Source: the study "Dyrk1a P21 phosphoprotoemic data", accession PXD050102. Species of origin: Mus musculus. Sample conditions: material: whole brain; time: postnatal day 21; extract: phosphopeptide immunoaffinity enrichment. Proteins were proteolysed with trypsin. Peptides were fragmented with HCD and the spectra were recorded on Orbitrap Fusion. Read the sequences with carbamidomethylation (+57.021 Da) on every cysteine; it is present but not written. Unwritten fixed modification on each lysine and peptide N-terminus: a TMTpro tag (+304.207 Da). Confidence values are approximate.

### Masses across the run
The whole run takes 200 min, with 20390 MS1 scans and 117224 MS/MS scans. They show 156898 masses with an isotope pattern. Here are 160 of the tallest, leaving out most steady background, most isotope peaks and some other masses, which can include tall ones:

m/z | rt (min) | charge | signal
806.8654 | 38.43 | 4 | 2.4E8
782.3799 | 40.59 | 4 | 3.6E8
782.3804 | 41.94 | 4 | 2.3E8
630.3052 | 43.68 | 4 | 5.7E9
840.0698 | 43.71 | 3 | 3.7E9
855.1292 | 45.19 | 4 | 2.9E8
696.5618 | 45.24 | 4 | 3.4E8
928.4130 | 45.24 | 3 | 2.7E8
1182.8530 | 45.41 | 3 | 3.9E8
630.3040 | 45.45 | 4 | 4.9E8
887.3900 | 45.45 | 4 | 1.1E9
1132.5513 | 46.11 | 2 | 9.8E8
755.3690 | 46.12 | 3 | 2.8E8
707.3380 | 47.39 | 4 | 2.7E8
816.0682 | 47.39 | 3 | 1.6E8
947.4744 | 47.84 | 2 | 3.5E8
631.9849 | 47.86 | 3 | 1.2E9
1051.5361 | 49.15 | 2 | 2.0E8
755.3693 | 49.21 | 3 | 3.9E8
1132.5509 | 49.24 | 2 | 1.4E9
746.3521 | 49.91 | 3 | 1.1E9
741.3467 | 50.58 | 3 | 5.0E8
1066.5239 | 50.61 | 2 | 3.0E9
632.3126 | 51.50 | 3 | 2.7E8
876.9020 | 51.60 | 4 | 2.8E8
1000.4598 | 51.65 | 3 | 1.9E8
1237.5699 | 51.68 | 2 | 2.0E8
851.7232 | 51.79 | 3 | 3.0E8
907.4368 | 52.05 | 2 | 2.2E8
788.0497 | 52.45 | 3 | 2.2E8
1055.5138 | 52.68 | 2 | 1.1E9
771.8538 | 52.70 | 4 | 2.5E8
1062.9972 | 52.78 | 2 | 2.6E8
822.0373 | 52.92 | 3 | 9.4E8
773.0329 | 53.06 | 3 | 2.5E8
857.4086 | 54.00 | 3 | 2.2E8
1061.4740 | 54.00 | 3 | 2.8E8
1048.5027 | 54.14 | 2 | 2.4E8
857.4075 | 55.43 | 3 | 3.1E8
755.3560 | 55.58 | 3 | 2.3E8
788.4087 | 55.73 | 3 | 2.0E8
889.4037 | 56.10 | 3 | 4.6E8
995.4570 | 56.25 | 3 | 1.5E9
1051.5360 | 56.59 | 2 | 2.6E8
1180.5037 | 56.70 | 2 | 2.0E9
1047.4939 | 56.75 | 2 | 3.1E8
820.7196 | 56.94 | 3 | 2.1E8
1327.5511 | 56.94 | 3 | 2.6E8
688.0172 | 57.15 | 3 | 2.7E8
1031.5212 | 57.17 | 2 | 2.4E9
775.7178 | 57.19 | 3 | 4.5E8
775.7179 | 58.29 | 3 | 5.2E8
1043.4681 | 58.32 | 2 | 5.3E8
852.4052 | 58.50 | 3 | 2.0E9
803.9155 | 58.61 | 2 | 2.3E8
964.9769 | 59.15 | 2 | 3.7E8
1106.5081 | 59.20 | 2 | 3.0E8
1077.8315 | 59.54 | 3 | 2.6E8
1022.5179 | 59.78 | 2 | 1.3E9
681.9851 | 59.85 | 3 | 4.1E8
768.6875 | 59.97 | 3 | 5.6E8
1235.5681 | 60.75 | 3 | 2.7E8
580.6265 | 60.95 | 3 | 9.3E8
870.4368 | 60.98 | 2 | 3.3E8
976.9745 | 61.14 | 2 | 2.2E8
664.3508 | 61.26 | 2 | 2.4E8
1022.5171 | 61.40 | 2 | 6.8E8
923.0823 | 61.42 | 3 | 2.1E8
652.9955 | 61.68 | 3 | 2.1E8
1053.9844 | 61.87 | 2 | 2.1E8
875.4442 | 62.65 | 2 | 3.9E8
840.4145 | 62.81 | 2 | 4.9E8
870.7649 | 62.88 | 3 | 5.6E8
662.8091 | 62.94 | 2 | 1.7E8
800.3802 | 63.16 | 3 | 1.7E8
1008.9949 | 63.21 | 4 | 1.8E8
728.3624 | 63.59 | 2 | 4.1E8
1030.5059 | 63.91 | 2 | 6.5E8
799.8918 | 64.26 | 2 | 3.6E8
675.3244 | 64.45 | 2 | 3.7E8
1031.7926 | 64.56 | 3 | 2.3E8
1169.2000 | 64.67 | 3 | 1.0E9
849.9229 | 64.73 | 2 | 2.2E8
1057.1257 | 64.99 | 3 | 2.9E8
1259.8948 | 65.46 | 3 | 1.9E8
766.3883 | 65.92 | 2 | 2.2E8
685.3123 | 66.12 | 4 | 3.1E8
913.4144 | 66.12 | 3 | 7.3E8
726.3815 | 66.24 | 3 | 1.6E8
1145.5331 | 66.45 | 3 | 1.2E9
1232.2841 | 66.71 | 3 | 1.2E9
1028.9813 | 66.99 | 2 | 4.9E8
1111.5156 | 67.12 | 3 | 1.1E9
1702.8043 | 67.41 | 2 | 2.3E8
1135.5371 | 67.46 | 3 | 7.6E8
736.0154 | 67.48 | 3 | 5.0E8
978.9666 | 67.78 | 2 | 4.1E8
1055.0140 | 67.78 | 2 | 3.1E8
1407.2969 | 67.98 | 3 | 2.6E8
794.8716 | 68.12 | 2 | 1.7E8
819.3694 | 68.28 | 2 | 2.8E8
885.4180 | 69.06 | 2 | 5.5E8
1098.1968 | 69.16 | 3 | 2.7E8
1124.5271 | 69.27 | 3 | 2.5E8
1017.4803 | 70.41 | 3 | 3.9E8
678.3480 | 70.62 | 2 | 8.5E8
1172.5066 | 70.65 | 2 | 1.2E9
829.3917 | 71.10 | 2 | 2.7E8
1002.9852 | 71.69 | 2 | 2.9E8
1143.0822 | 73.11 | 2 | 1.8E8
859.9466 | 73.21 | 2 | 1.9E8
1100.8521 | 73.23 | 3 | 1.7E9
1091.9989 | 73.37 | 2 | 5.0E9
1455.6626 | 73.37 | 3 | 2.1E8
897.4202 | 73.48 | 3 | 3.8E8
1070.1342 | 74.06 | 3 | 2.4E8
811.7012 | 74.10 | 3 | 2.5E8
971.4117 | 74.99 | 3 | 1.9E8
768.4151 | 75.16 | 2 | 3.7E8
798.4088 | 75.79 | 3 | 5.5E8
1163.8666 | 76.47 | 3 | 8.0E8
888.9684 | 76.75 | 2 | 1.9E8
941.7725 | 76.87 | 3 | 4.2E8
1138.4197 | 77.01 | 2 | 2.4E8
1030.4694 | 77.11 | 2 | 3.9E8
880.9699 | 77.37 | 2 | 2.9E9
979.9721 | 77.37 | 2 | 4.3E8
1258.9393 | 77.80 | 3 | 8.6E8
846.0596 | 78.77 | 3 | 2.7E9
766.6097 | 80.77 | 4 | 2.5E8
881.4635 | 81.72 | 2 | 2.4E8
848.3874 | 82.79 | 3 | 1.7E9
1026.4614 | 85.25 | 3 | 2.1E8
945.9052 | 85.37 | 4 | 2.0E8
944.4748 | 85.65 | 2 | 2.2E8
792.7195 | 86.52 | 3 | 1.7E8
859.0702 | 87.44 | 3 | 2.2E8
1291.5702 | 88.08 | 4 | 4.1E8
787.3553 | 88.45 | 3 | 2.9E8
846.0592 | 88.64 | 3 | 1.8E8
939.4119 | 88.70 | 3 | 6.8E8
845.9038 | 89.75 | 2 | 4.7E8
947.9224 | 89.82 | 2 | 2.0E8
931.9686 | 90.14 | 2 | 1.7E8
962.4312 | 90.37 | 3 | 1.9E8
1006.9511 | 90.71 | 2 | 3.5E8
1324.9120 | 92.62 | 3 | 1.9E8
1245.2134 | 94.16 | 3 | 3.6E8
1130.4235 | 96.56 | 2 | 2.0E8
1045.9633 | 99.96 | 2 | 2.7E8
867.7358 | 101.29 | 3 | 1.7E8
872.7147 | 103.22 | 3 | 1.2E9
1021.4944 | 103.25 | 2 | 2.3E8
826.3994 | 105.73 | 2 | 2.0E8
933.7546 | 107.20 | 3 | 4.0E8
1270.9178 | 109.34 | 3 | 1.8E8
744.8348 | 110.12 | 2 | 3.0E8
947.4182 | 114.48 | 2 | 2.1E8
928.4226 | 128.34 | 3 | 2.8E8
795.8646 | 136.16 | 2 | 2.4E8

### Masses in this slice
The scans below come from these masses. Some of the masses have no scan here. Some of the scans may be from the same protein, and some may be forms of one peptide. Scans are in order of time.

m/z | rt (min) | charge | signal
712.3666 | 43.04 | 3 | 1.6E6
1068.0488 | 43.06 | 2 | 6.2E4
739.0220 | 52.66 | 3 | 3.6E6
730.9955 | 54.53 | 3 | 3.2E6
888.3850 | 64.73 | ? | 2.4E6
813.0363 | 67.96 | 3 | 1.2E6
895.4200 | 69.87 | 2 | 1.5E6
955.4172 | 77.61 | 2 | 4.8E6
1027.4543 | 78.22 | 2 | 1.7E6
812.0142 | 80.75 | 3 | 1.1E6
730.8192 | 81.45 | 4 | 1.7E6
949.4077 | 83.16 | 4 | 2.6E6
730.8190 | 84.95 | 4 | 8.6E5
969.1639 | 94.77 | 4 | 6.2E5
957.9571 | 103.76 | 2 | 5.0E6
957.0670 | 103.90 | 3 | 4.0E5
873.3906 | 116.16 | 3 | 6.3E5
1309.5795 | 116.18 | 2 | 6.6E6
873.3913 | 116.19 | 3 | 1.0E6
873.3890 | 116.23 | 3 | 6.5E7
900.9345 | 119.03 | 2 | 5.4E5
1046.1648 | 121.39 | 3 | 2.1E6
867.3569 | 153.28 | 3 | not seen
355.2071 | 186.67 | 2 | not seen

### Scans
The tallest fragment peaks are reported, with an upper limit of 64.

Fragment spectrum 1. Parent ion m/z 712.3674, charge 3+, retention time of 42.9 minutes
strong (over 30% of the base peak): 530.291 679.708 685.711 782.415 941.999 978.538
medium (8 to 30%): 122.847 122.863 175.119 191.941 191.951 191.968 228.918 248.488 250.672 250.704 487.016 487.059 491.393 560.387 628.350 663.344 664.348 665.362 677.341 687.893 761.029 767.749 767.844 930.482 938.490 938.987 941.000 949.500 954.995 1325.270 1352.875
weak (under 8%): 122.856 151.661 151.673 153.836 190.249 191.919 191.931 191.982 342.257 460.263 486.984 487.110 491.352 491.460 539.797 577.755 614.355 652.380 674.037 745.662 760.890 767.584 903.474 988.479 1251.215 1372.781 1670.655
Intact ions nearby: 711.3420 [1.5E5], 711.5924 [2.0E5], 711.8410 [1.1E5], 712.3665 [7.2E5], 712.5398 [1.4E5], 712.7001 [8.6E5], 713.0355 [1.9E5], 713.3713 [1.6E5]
Peak assignments: 175.12 y1 | 782.42 y8 | 978.54 y10 | 664.35 b3 | 460.26 b5(2+) | 677.34 b9(2+) | 530.29 b7-H3PO4(2+) | 679.71 prec-H3PO4(3+)
What it could be: {"TEEVRAS[Phospho]PVPGPGTPTR": "90%"}

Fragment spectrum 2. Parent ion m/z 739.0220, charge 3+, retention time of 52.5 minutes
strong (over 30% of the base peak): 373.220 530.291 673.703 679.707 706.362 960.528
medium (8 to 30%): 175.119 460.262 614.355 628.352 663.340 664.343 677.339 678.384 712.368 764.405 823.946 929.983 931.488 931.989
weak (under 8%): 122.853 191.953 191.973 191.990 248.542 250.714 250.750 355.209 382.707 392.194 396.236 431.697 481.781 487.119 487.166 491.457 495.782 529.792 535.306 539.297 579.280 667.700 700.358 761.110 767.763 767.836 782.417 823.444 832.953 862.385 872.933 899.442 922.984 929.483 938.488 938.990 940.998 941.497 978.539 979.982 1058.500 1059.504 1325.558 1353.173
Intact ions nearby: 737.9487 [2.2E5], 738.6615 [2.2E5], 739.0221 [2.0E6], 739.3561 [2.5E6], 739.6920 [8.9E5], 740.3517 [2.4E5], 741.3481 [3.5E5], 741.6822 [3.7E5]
Relative to scan 1, this peptide measures about 79.96 Da heavier. Shared peaks include that scan's b3, b5(2+), b9(2+) and y1. Shifted by that mass: that scan's y8 to 862.39, y10 to 1058.50.
Peak assignments: 175.12 y1 | 373.22 y3 | 862.39 y8 | 431.70 y8(2+) | 1058.50 y10 | 535.31 b2 | 664.34 b3 | 460.26 b5(2+) | 495.78 b6(2+) | 579.28 b7(2+) | 677.34 b9(2+) | 355.21 y3-H2O | 764.41 y8-H3PO4 | 382.71 y8-H3PO4(2+) | 960.53 y10-H3PO4 | 767.84 y14-NH3(2+) | 530.29 b7-H3PO4(2+) | 628.35 b9-H3PO4(2+) | 782.42 b13-H3PO4(2+) | 872.93 b14-H3PO4(2+) | 706.36 prec-H3PO4(3+)
What it could be: {"TEEVRAS[Phospho]PVPGPGT[Phospho]PTR": "99%"}

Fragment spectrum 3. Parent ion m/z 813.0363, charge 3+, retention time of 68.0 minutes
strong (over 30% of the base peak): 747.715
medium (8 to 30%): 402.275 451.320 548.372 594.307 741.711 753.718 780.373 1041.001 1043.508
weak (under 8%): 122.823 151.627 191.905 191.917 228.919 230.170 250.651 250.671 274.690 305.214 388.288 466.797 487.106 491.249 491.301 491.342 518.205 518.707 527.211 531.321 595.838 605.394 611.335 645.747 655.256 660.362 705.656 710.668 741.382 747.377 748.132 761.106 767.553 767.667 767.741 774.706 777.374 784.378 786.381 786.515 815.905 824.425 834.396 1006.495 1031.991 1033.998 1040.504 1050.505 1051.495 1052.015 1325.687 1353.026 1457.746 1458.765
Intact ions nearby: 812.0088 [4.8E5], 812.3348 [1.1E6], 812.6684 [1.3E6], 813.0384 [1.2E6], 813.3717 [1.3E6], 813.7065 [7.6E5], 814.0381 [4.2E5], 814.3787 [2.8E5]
Peak assignments: none made
What it could be: no peptide assigned

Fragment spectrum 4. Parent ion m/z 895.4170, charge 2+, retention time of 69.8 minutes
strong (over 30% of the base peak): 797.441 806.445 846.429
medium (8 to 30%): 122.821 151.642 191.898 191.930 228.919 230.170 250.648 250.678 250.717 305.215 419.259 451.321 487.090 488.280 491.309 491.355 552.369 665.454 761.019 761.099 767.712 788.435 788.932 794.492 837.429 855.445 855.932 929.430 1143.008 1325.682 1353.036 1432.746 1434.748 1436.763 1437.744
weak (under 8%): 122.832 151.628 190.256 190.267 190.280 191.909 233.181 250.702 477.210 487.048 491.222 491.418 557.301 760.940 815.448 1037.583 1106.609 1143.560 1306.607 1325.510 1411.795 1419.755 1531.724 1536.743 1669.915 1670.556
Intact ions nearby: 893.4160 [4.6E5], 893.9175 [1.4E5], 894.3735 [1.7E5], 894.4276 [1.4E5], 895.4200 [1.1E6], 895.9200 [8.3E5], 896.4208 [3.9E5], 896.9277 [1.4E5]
Peak assignments: 451.32 y1 | 552.37 y2 | 665.45 y3 | 794.49 y4 | 1037.58 y6 | 419.26 b1 | 1106.61 y7-H3PO4 | 488.28 b2-H3PO4 | 846.43 prec-H3PO4(2+) | 305.22 whole tag
What it could be: {"NS[Phospho]S[Phospho]NEELTK": "99%"}

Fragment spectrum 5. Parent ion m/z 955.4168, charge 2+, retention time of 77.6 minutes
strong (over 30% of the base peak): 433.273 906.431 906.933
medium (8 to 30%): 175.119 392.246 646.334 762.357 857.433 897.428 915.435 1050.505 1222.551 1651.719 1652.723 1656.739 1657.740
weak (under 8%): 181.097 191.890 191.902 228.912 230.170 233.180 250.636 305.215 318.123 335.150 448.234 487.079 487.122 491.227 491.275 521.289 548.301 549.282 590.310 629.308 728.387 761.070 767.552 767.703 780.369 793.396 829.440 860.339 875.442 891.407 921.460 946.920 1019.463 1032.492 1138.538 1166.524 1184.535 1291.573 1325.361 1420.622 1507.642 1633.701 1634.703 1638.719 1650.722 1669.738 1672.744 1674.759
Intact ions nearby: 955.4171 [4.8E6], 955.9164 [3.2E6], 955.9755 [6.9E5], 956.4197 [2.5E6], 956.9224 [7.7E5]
Peak assignments: 175.12 y1 | 335.15 y2 | 448.23 y3 | 549.28 y4 | 646.33 y5 | 793.40 y6 | 921.46 y7 | 1050.51 y8 | 1222.55 y10 | 392.25 b1 | 521.29 b2 | 860.34 b5 | 318.12 y2-NH3 | 629.31 y5-NH3 | 1032.49 y8-H2O | 1291.57 y11-H3PO4 | 1420.62 y12-H3PO4 | 590.31 b3-H3PO4 | 762.36 b5-H3PO4 | 891.41 b6-H3PO4 | 1019.46 b7-H3PO4 | 1166.52 b8-H3PO4 | 906.43 prec-H3PO4(2+) | 305.22 whole tag | 906.93 prec-H3PO4(2+) iso1
What it could be: {"SES[Phospho]GDEQFPTICR": "99%"}

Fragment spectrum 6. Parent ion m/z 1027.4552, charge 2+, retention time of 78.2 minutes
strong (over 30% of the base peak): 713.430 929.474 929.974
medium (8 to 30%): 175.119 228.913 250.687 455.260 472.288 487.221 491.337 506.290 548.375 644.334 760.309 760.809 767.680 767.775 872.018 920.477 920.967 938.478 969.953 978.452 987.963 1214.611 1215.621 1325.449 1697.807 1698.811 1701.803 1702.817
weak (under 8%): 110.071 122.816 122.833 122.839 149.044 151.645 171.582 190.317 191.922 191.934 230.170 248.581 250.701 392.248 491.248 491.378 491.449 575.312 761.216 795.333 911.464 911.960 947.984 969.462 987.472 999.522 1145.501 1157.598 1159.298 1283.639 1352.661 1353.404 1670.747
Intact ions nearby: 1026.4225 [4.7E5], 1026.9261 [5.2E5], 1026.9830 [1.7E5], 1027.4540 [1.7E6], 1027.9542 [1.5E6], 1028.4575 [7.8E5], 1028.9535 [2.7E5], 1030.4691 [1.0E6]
Peak assignments: 175.12 y1 | 472.29 y4 | 713.43 y6 | 999.52 y10 | 1157.60 y12 | 1214.61 y13 | 392.25 b1 | 506.29 b2 | 455.26 y4-NH3 | 1283.64 y14-H3PO4 | 575.31 b3-H3PO4 | 978.45 prec-H3PO4(2+) | 1215.62 y13 iso1
What it could be: {"SNS[Phospho]S[Phospho]GGTGGGDLQPSLR": "98%"}

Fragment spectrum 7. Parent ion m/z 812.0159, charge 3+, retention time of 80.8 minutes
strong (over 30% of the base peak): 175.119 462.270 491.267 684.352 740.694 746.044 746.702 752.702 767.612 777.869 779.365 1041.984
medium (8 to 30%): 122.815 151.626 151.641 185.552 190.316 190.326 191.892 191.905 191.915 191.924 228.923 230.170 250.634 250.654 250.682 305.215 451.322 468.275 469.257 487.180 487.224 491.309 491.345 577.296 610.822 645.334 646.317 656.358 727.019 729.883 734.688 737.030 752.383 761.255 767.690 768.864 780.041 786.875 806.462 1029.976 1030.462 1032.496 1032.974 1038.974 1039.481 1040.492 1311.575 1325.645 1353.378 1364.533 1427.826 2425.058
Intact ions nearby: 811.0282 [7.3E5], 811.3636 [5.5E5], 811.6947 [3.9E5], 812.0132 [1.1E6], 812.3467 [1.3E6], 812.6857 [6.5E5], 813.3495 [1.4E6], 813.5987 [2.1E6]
Peak assignments: 175.12 y1 | 462.27 y4 | 577.30 y5 | 468.28 b1 | 684.35 b3 | 469.26 b5(2+) | 610.82 b7(2+) | 646.32 y6-H3PO4 | 645.33 b8-H3PO4(2+) | 656.36 a3 | 305.22 whole tag
What it could be: {"YSEPRPWS[Phospho]STDS[Phospho]DSSLR": "60%", "YSEPRPWS[Phospho]S[Phospho]TDSDSSLR": "15%", "YSEPRPWS[Phospho]ST[Phospho]DSDSSLR": "15%"}
The fragments leave the site open.

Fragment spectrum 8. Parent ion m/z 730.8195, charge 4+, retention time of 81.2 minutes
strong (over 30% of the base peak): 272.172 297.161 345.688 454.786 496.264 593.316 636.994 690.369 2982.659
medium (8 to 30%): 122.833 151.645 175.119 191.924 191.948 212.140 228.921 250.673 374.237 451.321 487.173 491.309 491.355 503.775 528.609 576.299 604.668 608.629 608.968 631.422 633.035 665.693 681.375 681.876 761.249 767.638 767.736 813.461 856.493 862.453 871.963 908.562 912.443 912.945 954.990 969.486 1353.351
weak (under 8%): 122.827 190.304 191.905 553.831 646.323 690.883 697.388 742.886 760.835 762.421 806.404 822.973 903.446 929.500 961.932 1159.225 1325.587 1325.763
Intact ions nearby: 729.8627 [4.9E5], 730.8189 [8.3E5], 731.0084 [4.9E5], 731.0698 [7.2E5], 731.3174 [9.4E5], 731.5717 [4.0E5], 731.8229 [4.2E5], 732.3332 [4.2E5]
Peak assignments: 175.12 y1 | 496.26 y4 | 593.32 y5 | 297.16 y5(2+) | 690.37 y6 | 345.69 y6(2+) | 631.42 b3 | 503.78 b6(2+) | 929.50 y9-H3PO4 | 908.56 b6-H3PO4 | 454.79 b6-H3PO4(2+) | 553.83 b8-H3PO4(2+) | 742.89 b12-H3PO4(2+)
What it could be: {"GLRPPT[Phospho]PTPS[Phospho]GGSGS[Phospho]GS[Phospho]LPPPSHR": "35%", "GLRPPT[Phospho]PTPS[Phospho]GGS[Phospho]GSGS[Phospho]LPPPSHR": "20%", "GLRPPT[Phospho]PT[Phospho]PSGGSGS[Phospho]GS[Phospho]LPPPSHR": "10%", "GLRPPT[Phospho]PTPS[Phospho]GGS[Phospho]GS[Phospho]GSLPPPSHR": "5%", "other": "30%"}
The fragments leave the site open.

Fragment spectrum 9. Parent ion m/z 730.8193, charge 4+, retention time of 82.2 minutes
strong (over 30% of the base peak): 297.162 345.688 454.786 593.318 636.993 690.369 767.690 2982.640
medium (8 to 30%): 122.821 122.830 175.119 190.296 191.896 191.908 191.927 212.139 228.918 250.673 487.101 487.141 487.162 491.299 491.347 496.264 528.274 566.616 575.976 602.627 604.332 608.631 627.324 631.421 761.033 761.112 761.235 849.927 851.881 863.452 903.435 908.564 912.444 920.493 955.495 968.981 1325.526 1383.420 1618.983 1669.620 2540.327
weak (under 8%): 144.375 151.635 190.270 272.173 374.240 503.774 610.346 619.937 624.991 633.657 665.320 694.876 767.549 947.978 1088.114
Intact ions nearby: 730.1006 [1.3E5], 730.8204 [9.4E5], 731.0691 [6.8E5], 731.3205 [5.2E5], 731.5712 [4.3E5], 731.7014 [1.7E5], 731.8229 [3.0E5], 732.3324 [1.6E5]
Peak assignments: 175.12 y1 | 496.26 y4 | 593.32 y5 | 297.16 y5(2+) | 690.37 y6 | 345.69 y6(2+) | 631.42 b3 | 503.77 b6(2+) | 908.56 b6-H3PO4 | 454.79 b6-H3PO4(2+)
What it could be: {"GLRPPT[Phospho]PTPSGGS[Phospho]GS[Phospho]GS[Phospho]LPPPSHR": "15%", "GLRPPT[Phospho]PT[Phospho]PS[Phospho]GGSGS[Phospho]GSLPPPSHR": "10%", "GLRPPT[Phospho]PT[Phospho]PSGGS[Phospho]GSGS[Phospho]LPPPSHR": "10%", "GLRPPT[Phospho]PT[Phospho]PSGGSGS[Phospho]GS[Phospho]LPPPSHR": "10%", "other": "55%"}
The fragments leave the site open.

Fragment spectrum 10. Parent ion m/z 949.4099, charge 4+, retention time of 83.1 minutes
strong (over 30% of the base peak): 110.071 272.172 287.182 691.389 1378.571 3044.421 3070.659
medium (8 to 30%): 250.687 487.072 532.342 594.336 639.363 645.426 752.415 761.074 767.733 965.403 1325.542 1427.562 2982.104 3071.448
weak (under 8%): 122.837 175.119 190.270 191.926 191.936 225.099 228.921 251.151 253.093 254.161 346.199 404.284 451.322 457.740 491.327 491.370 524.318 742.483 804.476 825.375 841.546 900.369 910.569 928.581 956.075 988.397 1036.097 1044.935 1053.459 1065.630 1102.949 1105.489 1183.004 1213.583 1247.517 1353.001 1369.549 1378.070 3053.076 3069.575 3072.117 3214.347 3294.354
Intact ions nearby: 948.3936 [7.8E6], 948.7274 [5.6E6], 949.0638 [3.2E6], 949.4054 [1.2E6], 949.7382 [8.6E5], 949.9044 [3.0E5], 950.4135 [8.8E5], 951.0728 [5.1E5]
Peak assignments: 175.12 y1 | 272.17 y2 | 594.34 y5 | 691.39 y6 | 346.20 y6(2+) | 804.48 y7 | 825.38 b5 | 1044.94 b14(2+) | 1369.55 b19(2+) | 254.16 y2-H2O | 1053.46 b15-H3PO4(2+) | 1378.07 b20-H3PO4(2+) | 110.07 immonium H | 1378.57 b20-H3PO4(2+) iso1
What it could be: {"GTCSDQEYDRYS[Phospho]LEDEEEFDHLPPPQPR as its M+1 isotope": "30%", "GTCS[Phospho]DQEYDRYSLEDEEEFDHLPPPQPR as its M+1 isotope": "20%", "GTCSDQEYDRY[Phospho]SLEDEEEFDHLPPPQPR as its M+1 isotope": "15%", "GTCSDQEY[Phospho]DRYSLEDEEEFDHLPPPQPR as its M+1 isotope": "10%", "other": "25%"}
The fragments leave the site open.

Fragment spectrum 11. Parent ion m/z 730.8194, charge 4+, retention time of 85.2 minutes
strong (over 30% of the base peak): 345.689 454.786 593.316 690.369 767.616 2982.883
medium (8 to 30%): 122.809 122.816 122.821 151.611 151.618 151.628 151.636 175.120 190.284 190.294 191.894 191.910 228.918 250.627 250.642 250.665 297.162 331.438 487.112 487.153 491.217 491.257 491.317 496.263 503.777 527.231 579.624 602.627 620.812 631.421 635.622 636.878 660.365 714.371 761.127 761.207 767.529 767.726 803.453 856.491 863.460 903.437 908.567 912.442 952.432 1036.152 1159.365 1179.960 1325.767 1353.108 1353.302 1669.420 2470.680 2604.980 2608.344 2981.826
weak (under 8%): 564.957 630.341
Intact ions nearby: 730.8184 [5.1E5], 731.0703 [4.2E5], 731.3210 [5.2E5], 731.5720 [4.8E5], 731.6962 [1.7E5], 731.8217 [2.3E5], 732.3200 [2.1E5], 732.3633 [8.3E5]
Peak assignments: 175.12 y1 | 496.26 y4 | 593.32 y5 | 297.16 y5(2+) | 690.37 y6 | 345.69 y6(2+) | 803.45 y7 | 631.42 b3 | 503.78 b6(2+) | 908.57 b6-H3PO4 | 454.79 b6-H3PO4(2+) | 714.37 b11-H3PO4(2+)
What it could be: {"GLRPPT[Phospho]PT[Phospho]PSGGSGS[Phospho]GS[Phospho]LPPPSHR": "20%", "GLRPPT[Phospho]PTPS[Phospho]GGSGS[Phospho]GS[Phospho]LPPPSHR": "15%", "GLRPPT[Phospho]PT[Phospho]PSGGS[Phospho]GSGS[Phospho]LPPPSHR": "15%", "GLRPPT[Phospho]PTPS[Phospho]GGS[Phospho]GSGS[Phospho]LPPPSHR": "10%", "other": "40%"}
The fragments leave the site open.

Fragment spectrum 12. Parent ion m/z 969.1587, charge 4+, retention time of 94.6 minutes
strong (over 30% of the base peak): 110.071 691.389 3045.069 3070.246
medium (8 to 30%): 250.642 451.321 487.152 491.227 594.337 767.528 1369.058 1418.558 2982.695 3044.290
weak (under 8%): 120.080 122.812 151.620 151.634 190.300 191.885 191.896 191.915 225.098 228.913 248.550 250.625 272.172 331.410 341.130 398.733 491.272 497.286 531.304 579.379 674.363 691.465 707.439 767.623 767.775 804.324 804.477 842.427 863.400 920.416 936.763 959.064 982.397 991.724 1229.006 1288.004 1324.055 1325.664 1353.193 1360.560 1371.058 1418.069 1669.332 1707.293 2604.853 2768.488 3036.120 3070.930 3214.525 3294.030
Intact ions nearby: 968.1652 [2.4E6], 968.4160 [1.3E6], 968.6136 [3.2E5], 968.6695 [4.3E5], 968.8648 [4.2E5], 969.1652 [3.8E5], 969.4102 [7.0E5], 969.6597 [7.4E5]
Peak assignments: 272.17 y2 | 497.29 y4 | 594.34 y5 | 691.39 y6 | 804.48 y7 | 674.36 y6-NH3 | 110.07 immonium H | 120.08 immonium F
What it could be: {"GT[Phospho]CS[Phospho]DQEYDRYSLEDEEEFDHLPPPQPR": "20%", "GTCS[Phospho]DQEYDRYS[Phospho]LEDEEEFDHLPPPQPR": "15%", "GTCS[Phospho]DQEYDRY[Phospho]SLEDEEEFDHLPPPQPR": "10%", "GTCS[Phospho]DQEY[Phospho]DRYSLEDEEEFDHLPPPQPR": "10%", "other": "45%"}
The fragments leave the site open.

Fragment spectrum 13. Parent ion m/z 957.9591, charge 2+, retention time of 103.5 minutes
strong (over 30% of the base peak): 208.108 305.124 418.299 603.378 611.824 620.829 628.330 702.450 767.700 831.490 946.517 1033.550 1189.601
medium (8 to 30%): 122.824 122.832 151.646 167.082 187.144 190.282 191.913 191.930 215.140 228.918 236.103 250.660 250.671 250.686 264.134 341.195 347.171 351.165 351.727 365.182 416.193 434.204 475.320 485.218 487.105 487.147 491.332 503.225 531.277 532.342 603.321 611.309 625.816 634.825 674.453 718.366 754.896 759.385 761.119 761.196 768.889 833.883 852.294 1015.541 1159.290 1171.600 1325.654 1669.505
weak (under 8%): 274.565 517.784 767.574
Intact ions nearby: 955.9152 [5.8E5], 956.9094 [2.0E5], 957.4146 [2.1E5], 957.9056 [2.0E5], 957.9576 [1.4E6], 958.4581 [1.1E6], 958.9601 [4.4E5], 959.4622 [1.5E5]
Peak assignments: 531.28 y5 | 628.33 y6 | 418.30 b1 | 475.32 b2 | 532.34 b3 | 603.38 b4 | 702.45 b5 | 831.49 b6 | 946.52 b7 | 1033.55 b8 | 611.31 y6-NH3 | 1015.54 b8-H2O | 1189.60 b10-H3PO4 | 674.45 a5
What it could be: {"LGGAVEDSSS[Phospho]PPSTLN": "90%", "LGGAVEDSS[Phospho]SPPSTLN": "5%"}
The fragments leave the site open.

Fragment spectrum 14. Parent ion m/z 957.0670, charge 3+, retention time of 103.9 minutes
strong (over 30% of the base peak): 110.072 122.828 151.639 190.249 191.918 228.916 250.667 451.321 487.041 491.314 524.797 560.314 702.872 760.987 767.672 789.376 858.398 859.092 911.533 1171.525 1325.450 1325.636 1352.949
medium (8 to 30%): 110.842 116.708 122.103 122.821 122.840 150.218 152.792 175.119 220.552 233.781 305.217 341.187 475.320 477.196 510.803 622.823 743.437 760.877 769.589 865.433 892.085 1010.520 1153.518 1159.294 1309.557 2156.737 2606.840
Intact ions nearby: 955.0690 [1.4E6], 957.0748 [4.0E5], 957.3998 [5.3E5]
Peak assignments: 175.12 y1 | 789.38 y7 | 475.32 b2 | 743.44 b5 | 911.53 b7 | 524.80 b8(2+) | 560.31 b9(2+) | 858.40 y8-H3PO4 | 1171.53 y11-H3PO4 | 110.07 immonium H | 305.22 whole tag
What it could be: {"GLPNGPAHAFS[Phospho]S[Phospho]PSES[Phospho]PDSTVDR": "85%", "other": "15%"}

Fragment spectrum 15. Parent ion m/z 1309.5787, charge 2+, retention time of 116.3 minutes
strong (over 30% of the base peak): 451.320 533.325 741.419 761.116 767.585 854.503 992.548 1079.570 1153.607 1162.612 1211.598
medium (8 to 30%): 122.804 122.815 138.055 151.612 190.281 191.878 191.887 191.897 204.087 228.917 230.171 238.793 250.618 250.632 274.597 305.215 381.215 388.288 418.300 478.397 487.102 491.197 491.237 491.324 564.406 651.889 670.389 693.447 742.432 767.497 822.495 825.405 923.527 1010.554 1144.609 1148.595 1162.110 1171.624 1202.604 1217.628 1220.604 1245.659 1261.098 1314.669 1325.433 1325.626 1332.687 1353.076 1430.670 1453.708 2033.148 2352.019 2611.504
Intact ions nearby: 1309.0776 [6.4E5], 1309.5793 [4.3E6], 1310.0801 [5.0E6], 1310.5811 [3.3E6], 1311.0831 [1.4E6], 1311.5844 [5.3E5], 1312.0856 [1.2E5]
Peak assignments: 451.32 y1 | 564.41 y2 | 693.45 y3 | 822.50 y4 | 1079.57 y6 | 1430.67 y9 | 418.30 b1 | 533.33 b2 | 670.39 b3 | 741.42 b4 | 854.50 b5 | 1148.60 y7-H3PO4 | 1332.69 y9-H3PO4 | 923.53 b6-H3PO4 | 305.22 whole tag
What it could be: {"LDHALS[Phospho]S[Phospho]PSS[Phospho]PCEEIK": "85%", "LDHALSS[Phospho]PS[Phospho]S[Phospho]PCEEIK": "10%"}
The fragments leave the site open.

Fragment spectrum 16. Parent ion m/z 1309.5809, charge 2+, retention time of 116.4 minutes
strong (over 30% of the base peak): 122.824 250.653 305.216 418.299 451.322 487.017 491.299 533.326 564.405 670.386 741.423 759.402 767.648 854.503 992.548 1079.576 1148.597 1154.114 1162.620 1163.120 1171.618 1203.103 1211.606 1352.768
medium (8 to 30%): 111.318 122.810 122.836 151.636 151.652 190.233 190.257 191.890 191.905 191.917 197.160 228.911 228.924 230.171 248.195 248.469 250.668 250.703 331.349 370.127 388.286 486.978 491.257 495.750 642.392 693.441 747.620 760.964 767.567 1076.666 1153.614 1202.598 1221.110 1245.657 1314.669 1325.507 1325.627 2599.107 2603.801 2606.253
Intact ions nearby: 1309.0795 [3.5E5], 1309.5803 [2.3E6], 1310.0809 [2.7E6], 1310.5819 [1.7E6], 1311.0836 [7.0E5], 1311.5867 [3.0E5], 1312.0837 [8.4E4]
Peak assignments: 451.32 y1 | 564.41 y2 | 693.44 y3 | 1079.58 y6 | 418.30 b1 | 533.33 b2 | 670.39 b3 | 741.42 b4 | 854.50 b5 | 1148.60 y7-H3PO4 | 642.39 a3 | 305.22 whole tag
What it could be: {"LDHALSS[Phospho]PS[Phospho]S[Phospho]PCEEIK": "45%", "LDHALS[Phospho]SPS[Phospho]S[Phospho]PCEEIK": "30%", "LDHALS[Phospho]S[Phospho]PSS[Phospho]PCEEIK": "15%"}
The fragments leave the site open.

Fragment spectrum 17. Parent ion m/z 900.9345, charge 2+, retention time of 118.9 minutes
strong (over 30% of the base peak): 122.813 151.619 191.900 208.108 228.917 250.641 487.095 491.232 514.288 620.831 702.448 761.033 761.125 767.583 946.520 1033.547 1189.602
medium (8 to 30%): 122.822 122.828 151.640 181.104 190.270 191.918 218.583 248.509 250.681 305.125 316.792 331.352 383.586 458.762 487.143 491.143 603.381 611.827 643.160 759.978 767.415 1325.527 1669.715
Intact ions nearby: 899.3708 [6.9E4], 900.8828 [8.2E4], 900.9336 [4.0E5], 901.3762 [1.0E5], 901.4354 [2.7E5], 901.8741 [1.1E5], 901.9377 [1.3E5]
Against scan 13, the neutral mass is about 114.05 Da lighter. Recurring here: that scan's b4, b5, b7 and b8. Shifted by that mass: that scan's y6 to 514.29 (y5 here).
Peak assignments: 514.29 y5 | 603.38 b4 | 702.45 b5 | 946.52 b7 | 1033.55 b8 | 1189.60 b10-H3PO4
What it could be: {"LGGAVEDSSS[Phospho]PPSTL": "75%", "LGGAVEDSS[Phospho]SPPSTL": "5%", "other": "20%"}
The fragments leave the site open.

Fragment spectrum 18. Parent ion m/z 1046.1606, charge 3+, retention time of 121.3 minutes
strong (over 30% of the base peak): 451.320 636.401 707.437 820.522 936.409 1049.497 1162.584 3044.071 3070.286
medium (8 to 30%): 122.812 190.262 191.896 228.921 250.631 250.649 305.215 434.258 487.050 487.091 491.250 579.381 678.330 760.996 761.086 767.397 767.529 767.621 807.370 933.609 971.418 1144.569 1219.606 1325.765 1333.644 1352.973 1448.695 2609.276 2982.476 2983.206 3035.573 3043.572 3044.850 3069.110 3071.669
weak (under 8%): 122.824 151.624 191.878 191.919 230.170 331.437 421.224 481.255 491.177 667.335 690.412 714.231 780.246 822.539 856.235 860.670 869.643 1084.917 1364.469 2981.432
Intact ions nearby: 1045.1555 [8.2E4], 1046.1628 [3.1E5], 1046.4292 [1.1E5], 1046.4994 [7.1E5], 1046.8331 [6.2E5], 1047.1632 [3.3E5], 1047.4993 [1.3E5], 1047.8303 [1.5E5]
Peak assignments: 451.32 y1 | 579.38 y2 | 636.40 y3 | 707.44 y4 | 820.52 y5 | 933.61 y6 | 434.26 b1 | 678.33 b3 | 807.37 b4 | 936.41 b5 | 1049.50 b6 | 1162.58 b7 | 1219.61 b8 | 1333.64 b9 | 690.41 y4-NH3 | 1144.57 b7-H2O | 305.22 whole tag
What it could be: {"EEDEELLGNNDS[Phospho]DETELLAGQK": "55%", "EEDEELLGNNDSDET[Phospho]ELLAGQK": "45%"}
The fragments leave the site open.

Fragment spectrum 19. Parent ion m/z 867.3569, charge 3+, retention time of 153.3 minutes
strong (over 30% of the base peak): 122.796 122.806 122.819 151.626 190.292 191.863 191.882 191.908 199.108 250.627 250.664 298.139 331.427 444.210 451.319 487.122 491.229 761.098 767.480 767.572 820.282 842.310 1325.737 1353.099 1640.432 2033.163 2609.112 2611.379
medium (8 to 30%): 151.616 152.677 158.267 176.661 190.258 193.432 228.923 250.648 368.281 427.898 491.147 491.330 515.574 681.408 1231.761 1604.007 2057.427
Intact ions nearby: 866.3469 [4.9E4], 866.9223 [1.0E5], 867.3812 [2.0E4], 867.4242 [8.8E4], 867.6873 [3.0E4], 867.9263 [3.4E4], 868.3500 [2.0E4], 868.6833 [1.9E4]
Peak assignments: none made
What it could be: no reliable match

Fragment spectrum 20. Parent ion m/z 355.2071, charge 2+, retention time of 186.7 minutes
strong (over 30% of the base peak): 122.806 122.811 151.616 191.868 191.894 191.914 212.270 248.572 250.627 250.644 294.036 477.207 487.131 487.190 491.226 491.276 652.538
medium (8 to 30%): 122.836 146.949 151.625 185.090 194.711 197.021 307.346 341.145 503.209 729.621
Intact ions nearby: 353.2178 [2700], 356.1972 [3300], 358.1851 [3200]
Peak assignments: none made
What it could be: unassigned

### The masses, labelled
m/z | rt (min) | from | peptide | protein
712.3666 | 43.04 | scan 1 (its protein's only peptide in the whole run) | TEEVRAS[Phospho]PVPGPGTPTR | Tbc1d10b (rests on one peptide)
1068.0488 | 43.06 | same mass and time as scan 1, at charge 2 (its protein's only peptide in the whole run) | TEEVRAS[Phospho]PVPGPGTPTR | Tbc1d10b (rests on one peptide)
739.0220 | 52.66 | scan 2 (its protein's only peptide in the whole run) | TEEVRAS[Phospho]PVPGPGT[Phospho]PTR | Tbc1d10b (rests on one peptide)
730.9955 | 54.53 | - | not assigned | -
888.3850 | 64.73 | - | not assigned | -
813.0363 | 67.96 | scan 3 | not assigned | -
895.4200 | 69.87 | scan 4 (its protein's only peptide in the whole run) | NS[Phospho]S[Phospho]NEELTK | Fcho2 (rests on one peptide)
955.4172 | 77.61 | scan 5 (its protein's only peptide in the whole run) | SES[Phospho]GDEQFPTICR | Cacna1d (rests on one peptide)
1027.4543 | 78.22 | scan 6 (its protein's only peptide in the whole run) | SNS[Phospho]S[Phospho]GGTGGGDLQPSLR | Ankrd50 (rests on one peptide)
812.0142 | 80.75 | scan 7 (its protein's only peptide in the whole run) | YSEPRPWS[Phospho]STDS[Phospho]DSSLR (site uncertain) | R3hdm1 (rests on one peptide)
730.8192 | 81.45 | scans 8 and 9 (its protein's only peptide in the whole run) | GLRPPT[Phospho]PTPS[Phospho]GGSGS[Phospho]GS[Phospho]LPPPSHR (only a guess) | Syngap1, if the peptide is right (rests on one peptide)
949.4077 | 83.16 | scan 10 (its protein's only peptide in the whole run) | GTCSDQEYDRYS[Phospho]LEDEEEFDHLPPPQPR as its M+1 isotope (only a guess) | Slain1, if the peptide is right (rests on one peptide)
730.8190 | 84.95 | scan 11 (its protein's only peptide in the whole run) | GLRPPT[Phospho]PT[Phospho]PSGGSGS[Phospho]GS[Phospho]LPPPSHR (only a guess) | Syngap1, if the peptide is right (rests on one peptide)
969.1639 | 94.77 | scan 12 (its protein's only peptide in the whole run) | GT[Phospho]CS[Phospho]DQEYDRYSLEDEEEFDHLPPPQPR (only a guess) | Slain1, if the peptide is right (rests on one peptide)
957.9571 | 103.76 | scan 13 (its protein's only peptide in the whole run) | LGGAVEDSSS[Phospho]PPSTLN (site uncertain) | Atcay (rests on one peptide)
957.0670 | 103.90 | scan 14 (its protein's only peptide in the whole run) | GLPNGPAHAFS[Phospho]S[Phospho]PSES[Phospho]PDSTVDR | Ankrd50 (rests on one peptide)
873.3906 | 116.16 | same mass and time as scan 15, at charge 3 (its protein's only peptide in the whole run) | LDHALS[Phospho]S[Phospho]PSS[Phospho]PCEEIK (site uncertain) | Phyhipl (rests on one peptide)
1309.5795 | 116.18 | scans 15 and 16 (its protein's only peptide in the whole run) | LDHALS[Phospho]S[Phospho]PSS[Phospho]PCEEIK (site uncertain) | Phyhipl (rests on one peptide)
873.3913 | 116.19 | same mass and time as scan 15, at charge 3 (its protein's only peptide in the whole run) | LDHALS[Phospho]S[Phospho]PSS[Phospho]PCEEIK (site uncertain) | Phyhipl (rests on one peptide)
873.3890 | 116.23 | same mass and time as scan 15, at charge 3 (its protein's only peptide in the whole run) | LDHALS[Phospho]S[Phospho]PSS[Phospho]PCEEIK (site uncertain) | Phyhipl (rests on one peptide)
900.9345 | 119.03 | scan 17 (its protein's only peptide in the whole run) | LGGAVEDSSS[Phospho]PPSTL (uncertain) | Atcay, if the peptide is right (rests on one peptide)
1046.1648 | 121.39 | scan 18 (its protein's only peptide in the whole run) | EEDEELLGNNDS[Phospho]DETELLAGQK (site uncertain) | Yipf1 (rests on one peptide)
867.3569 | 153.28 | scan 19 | not assigned | -
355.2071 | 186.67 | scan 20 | not assigned | -

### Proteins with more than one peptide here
- Scans 6 and 14: 2 peptides of Ankyrin repeat domain 50 (Ankrd50, F7BE84). These scans cover residues 1098-1137 of its 1390 residues.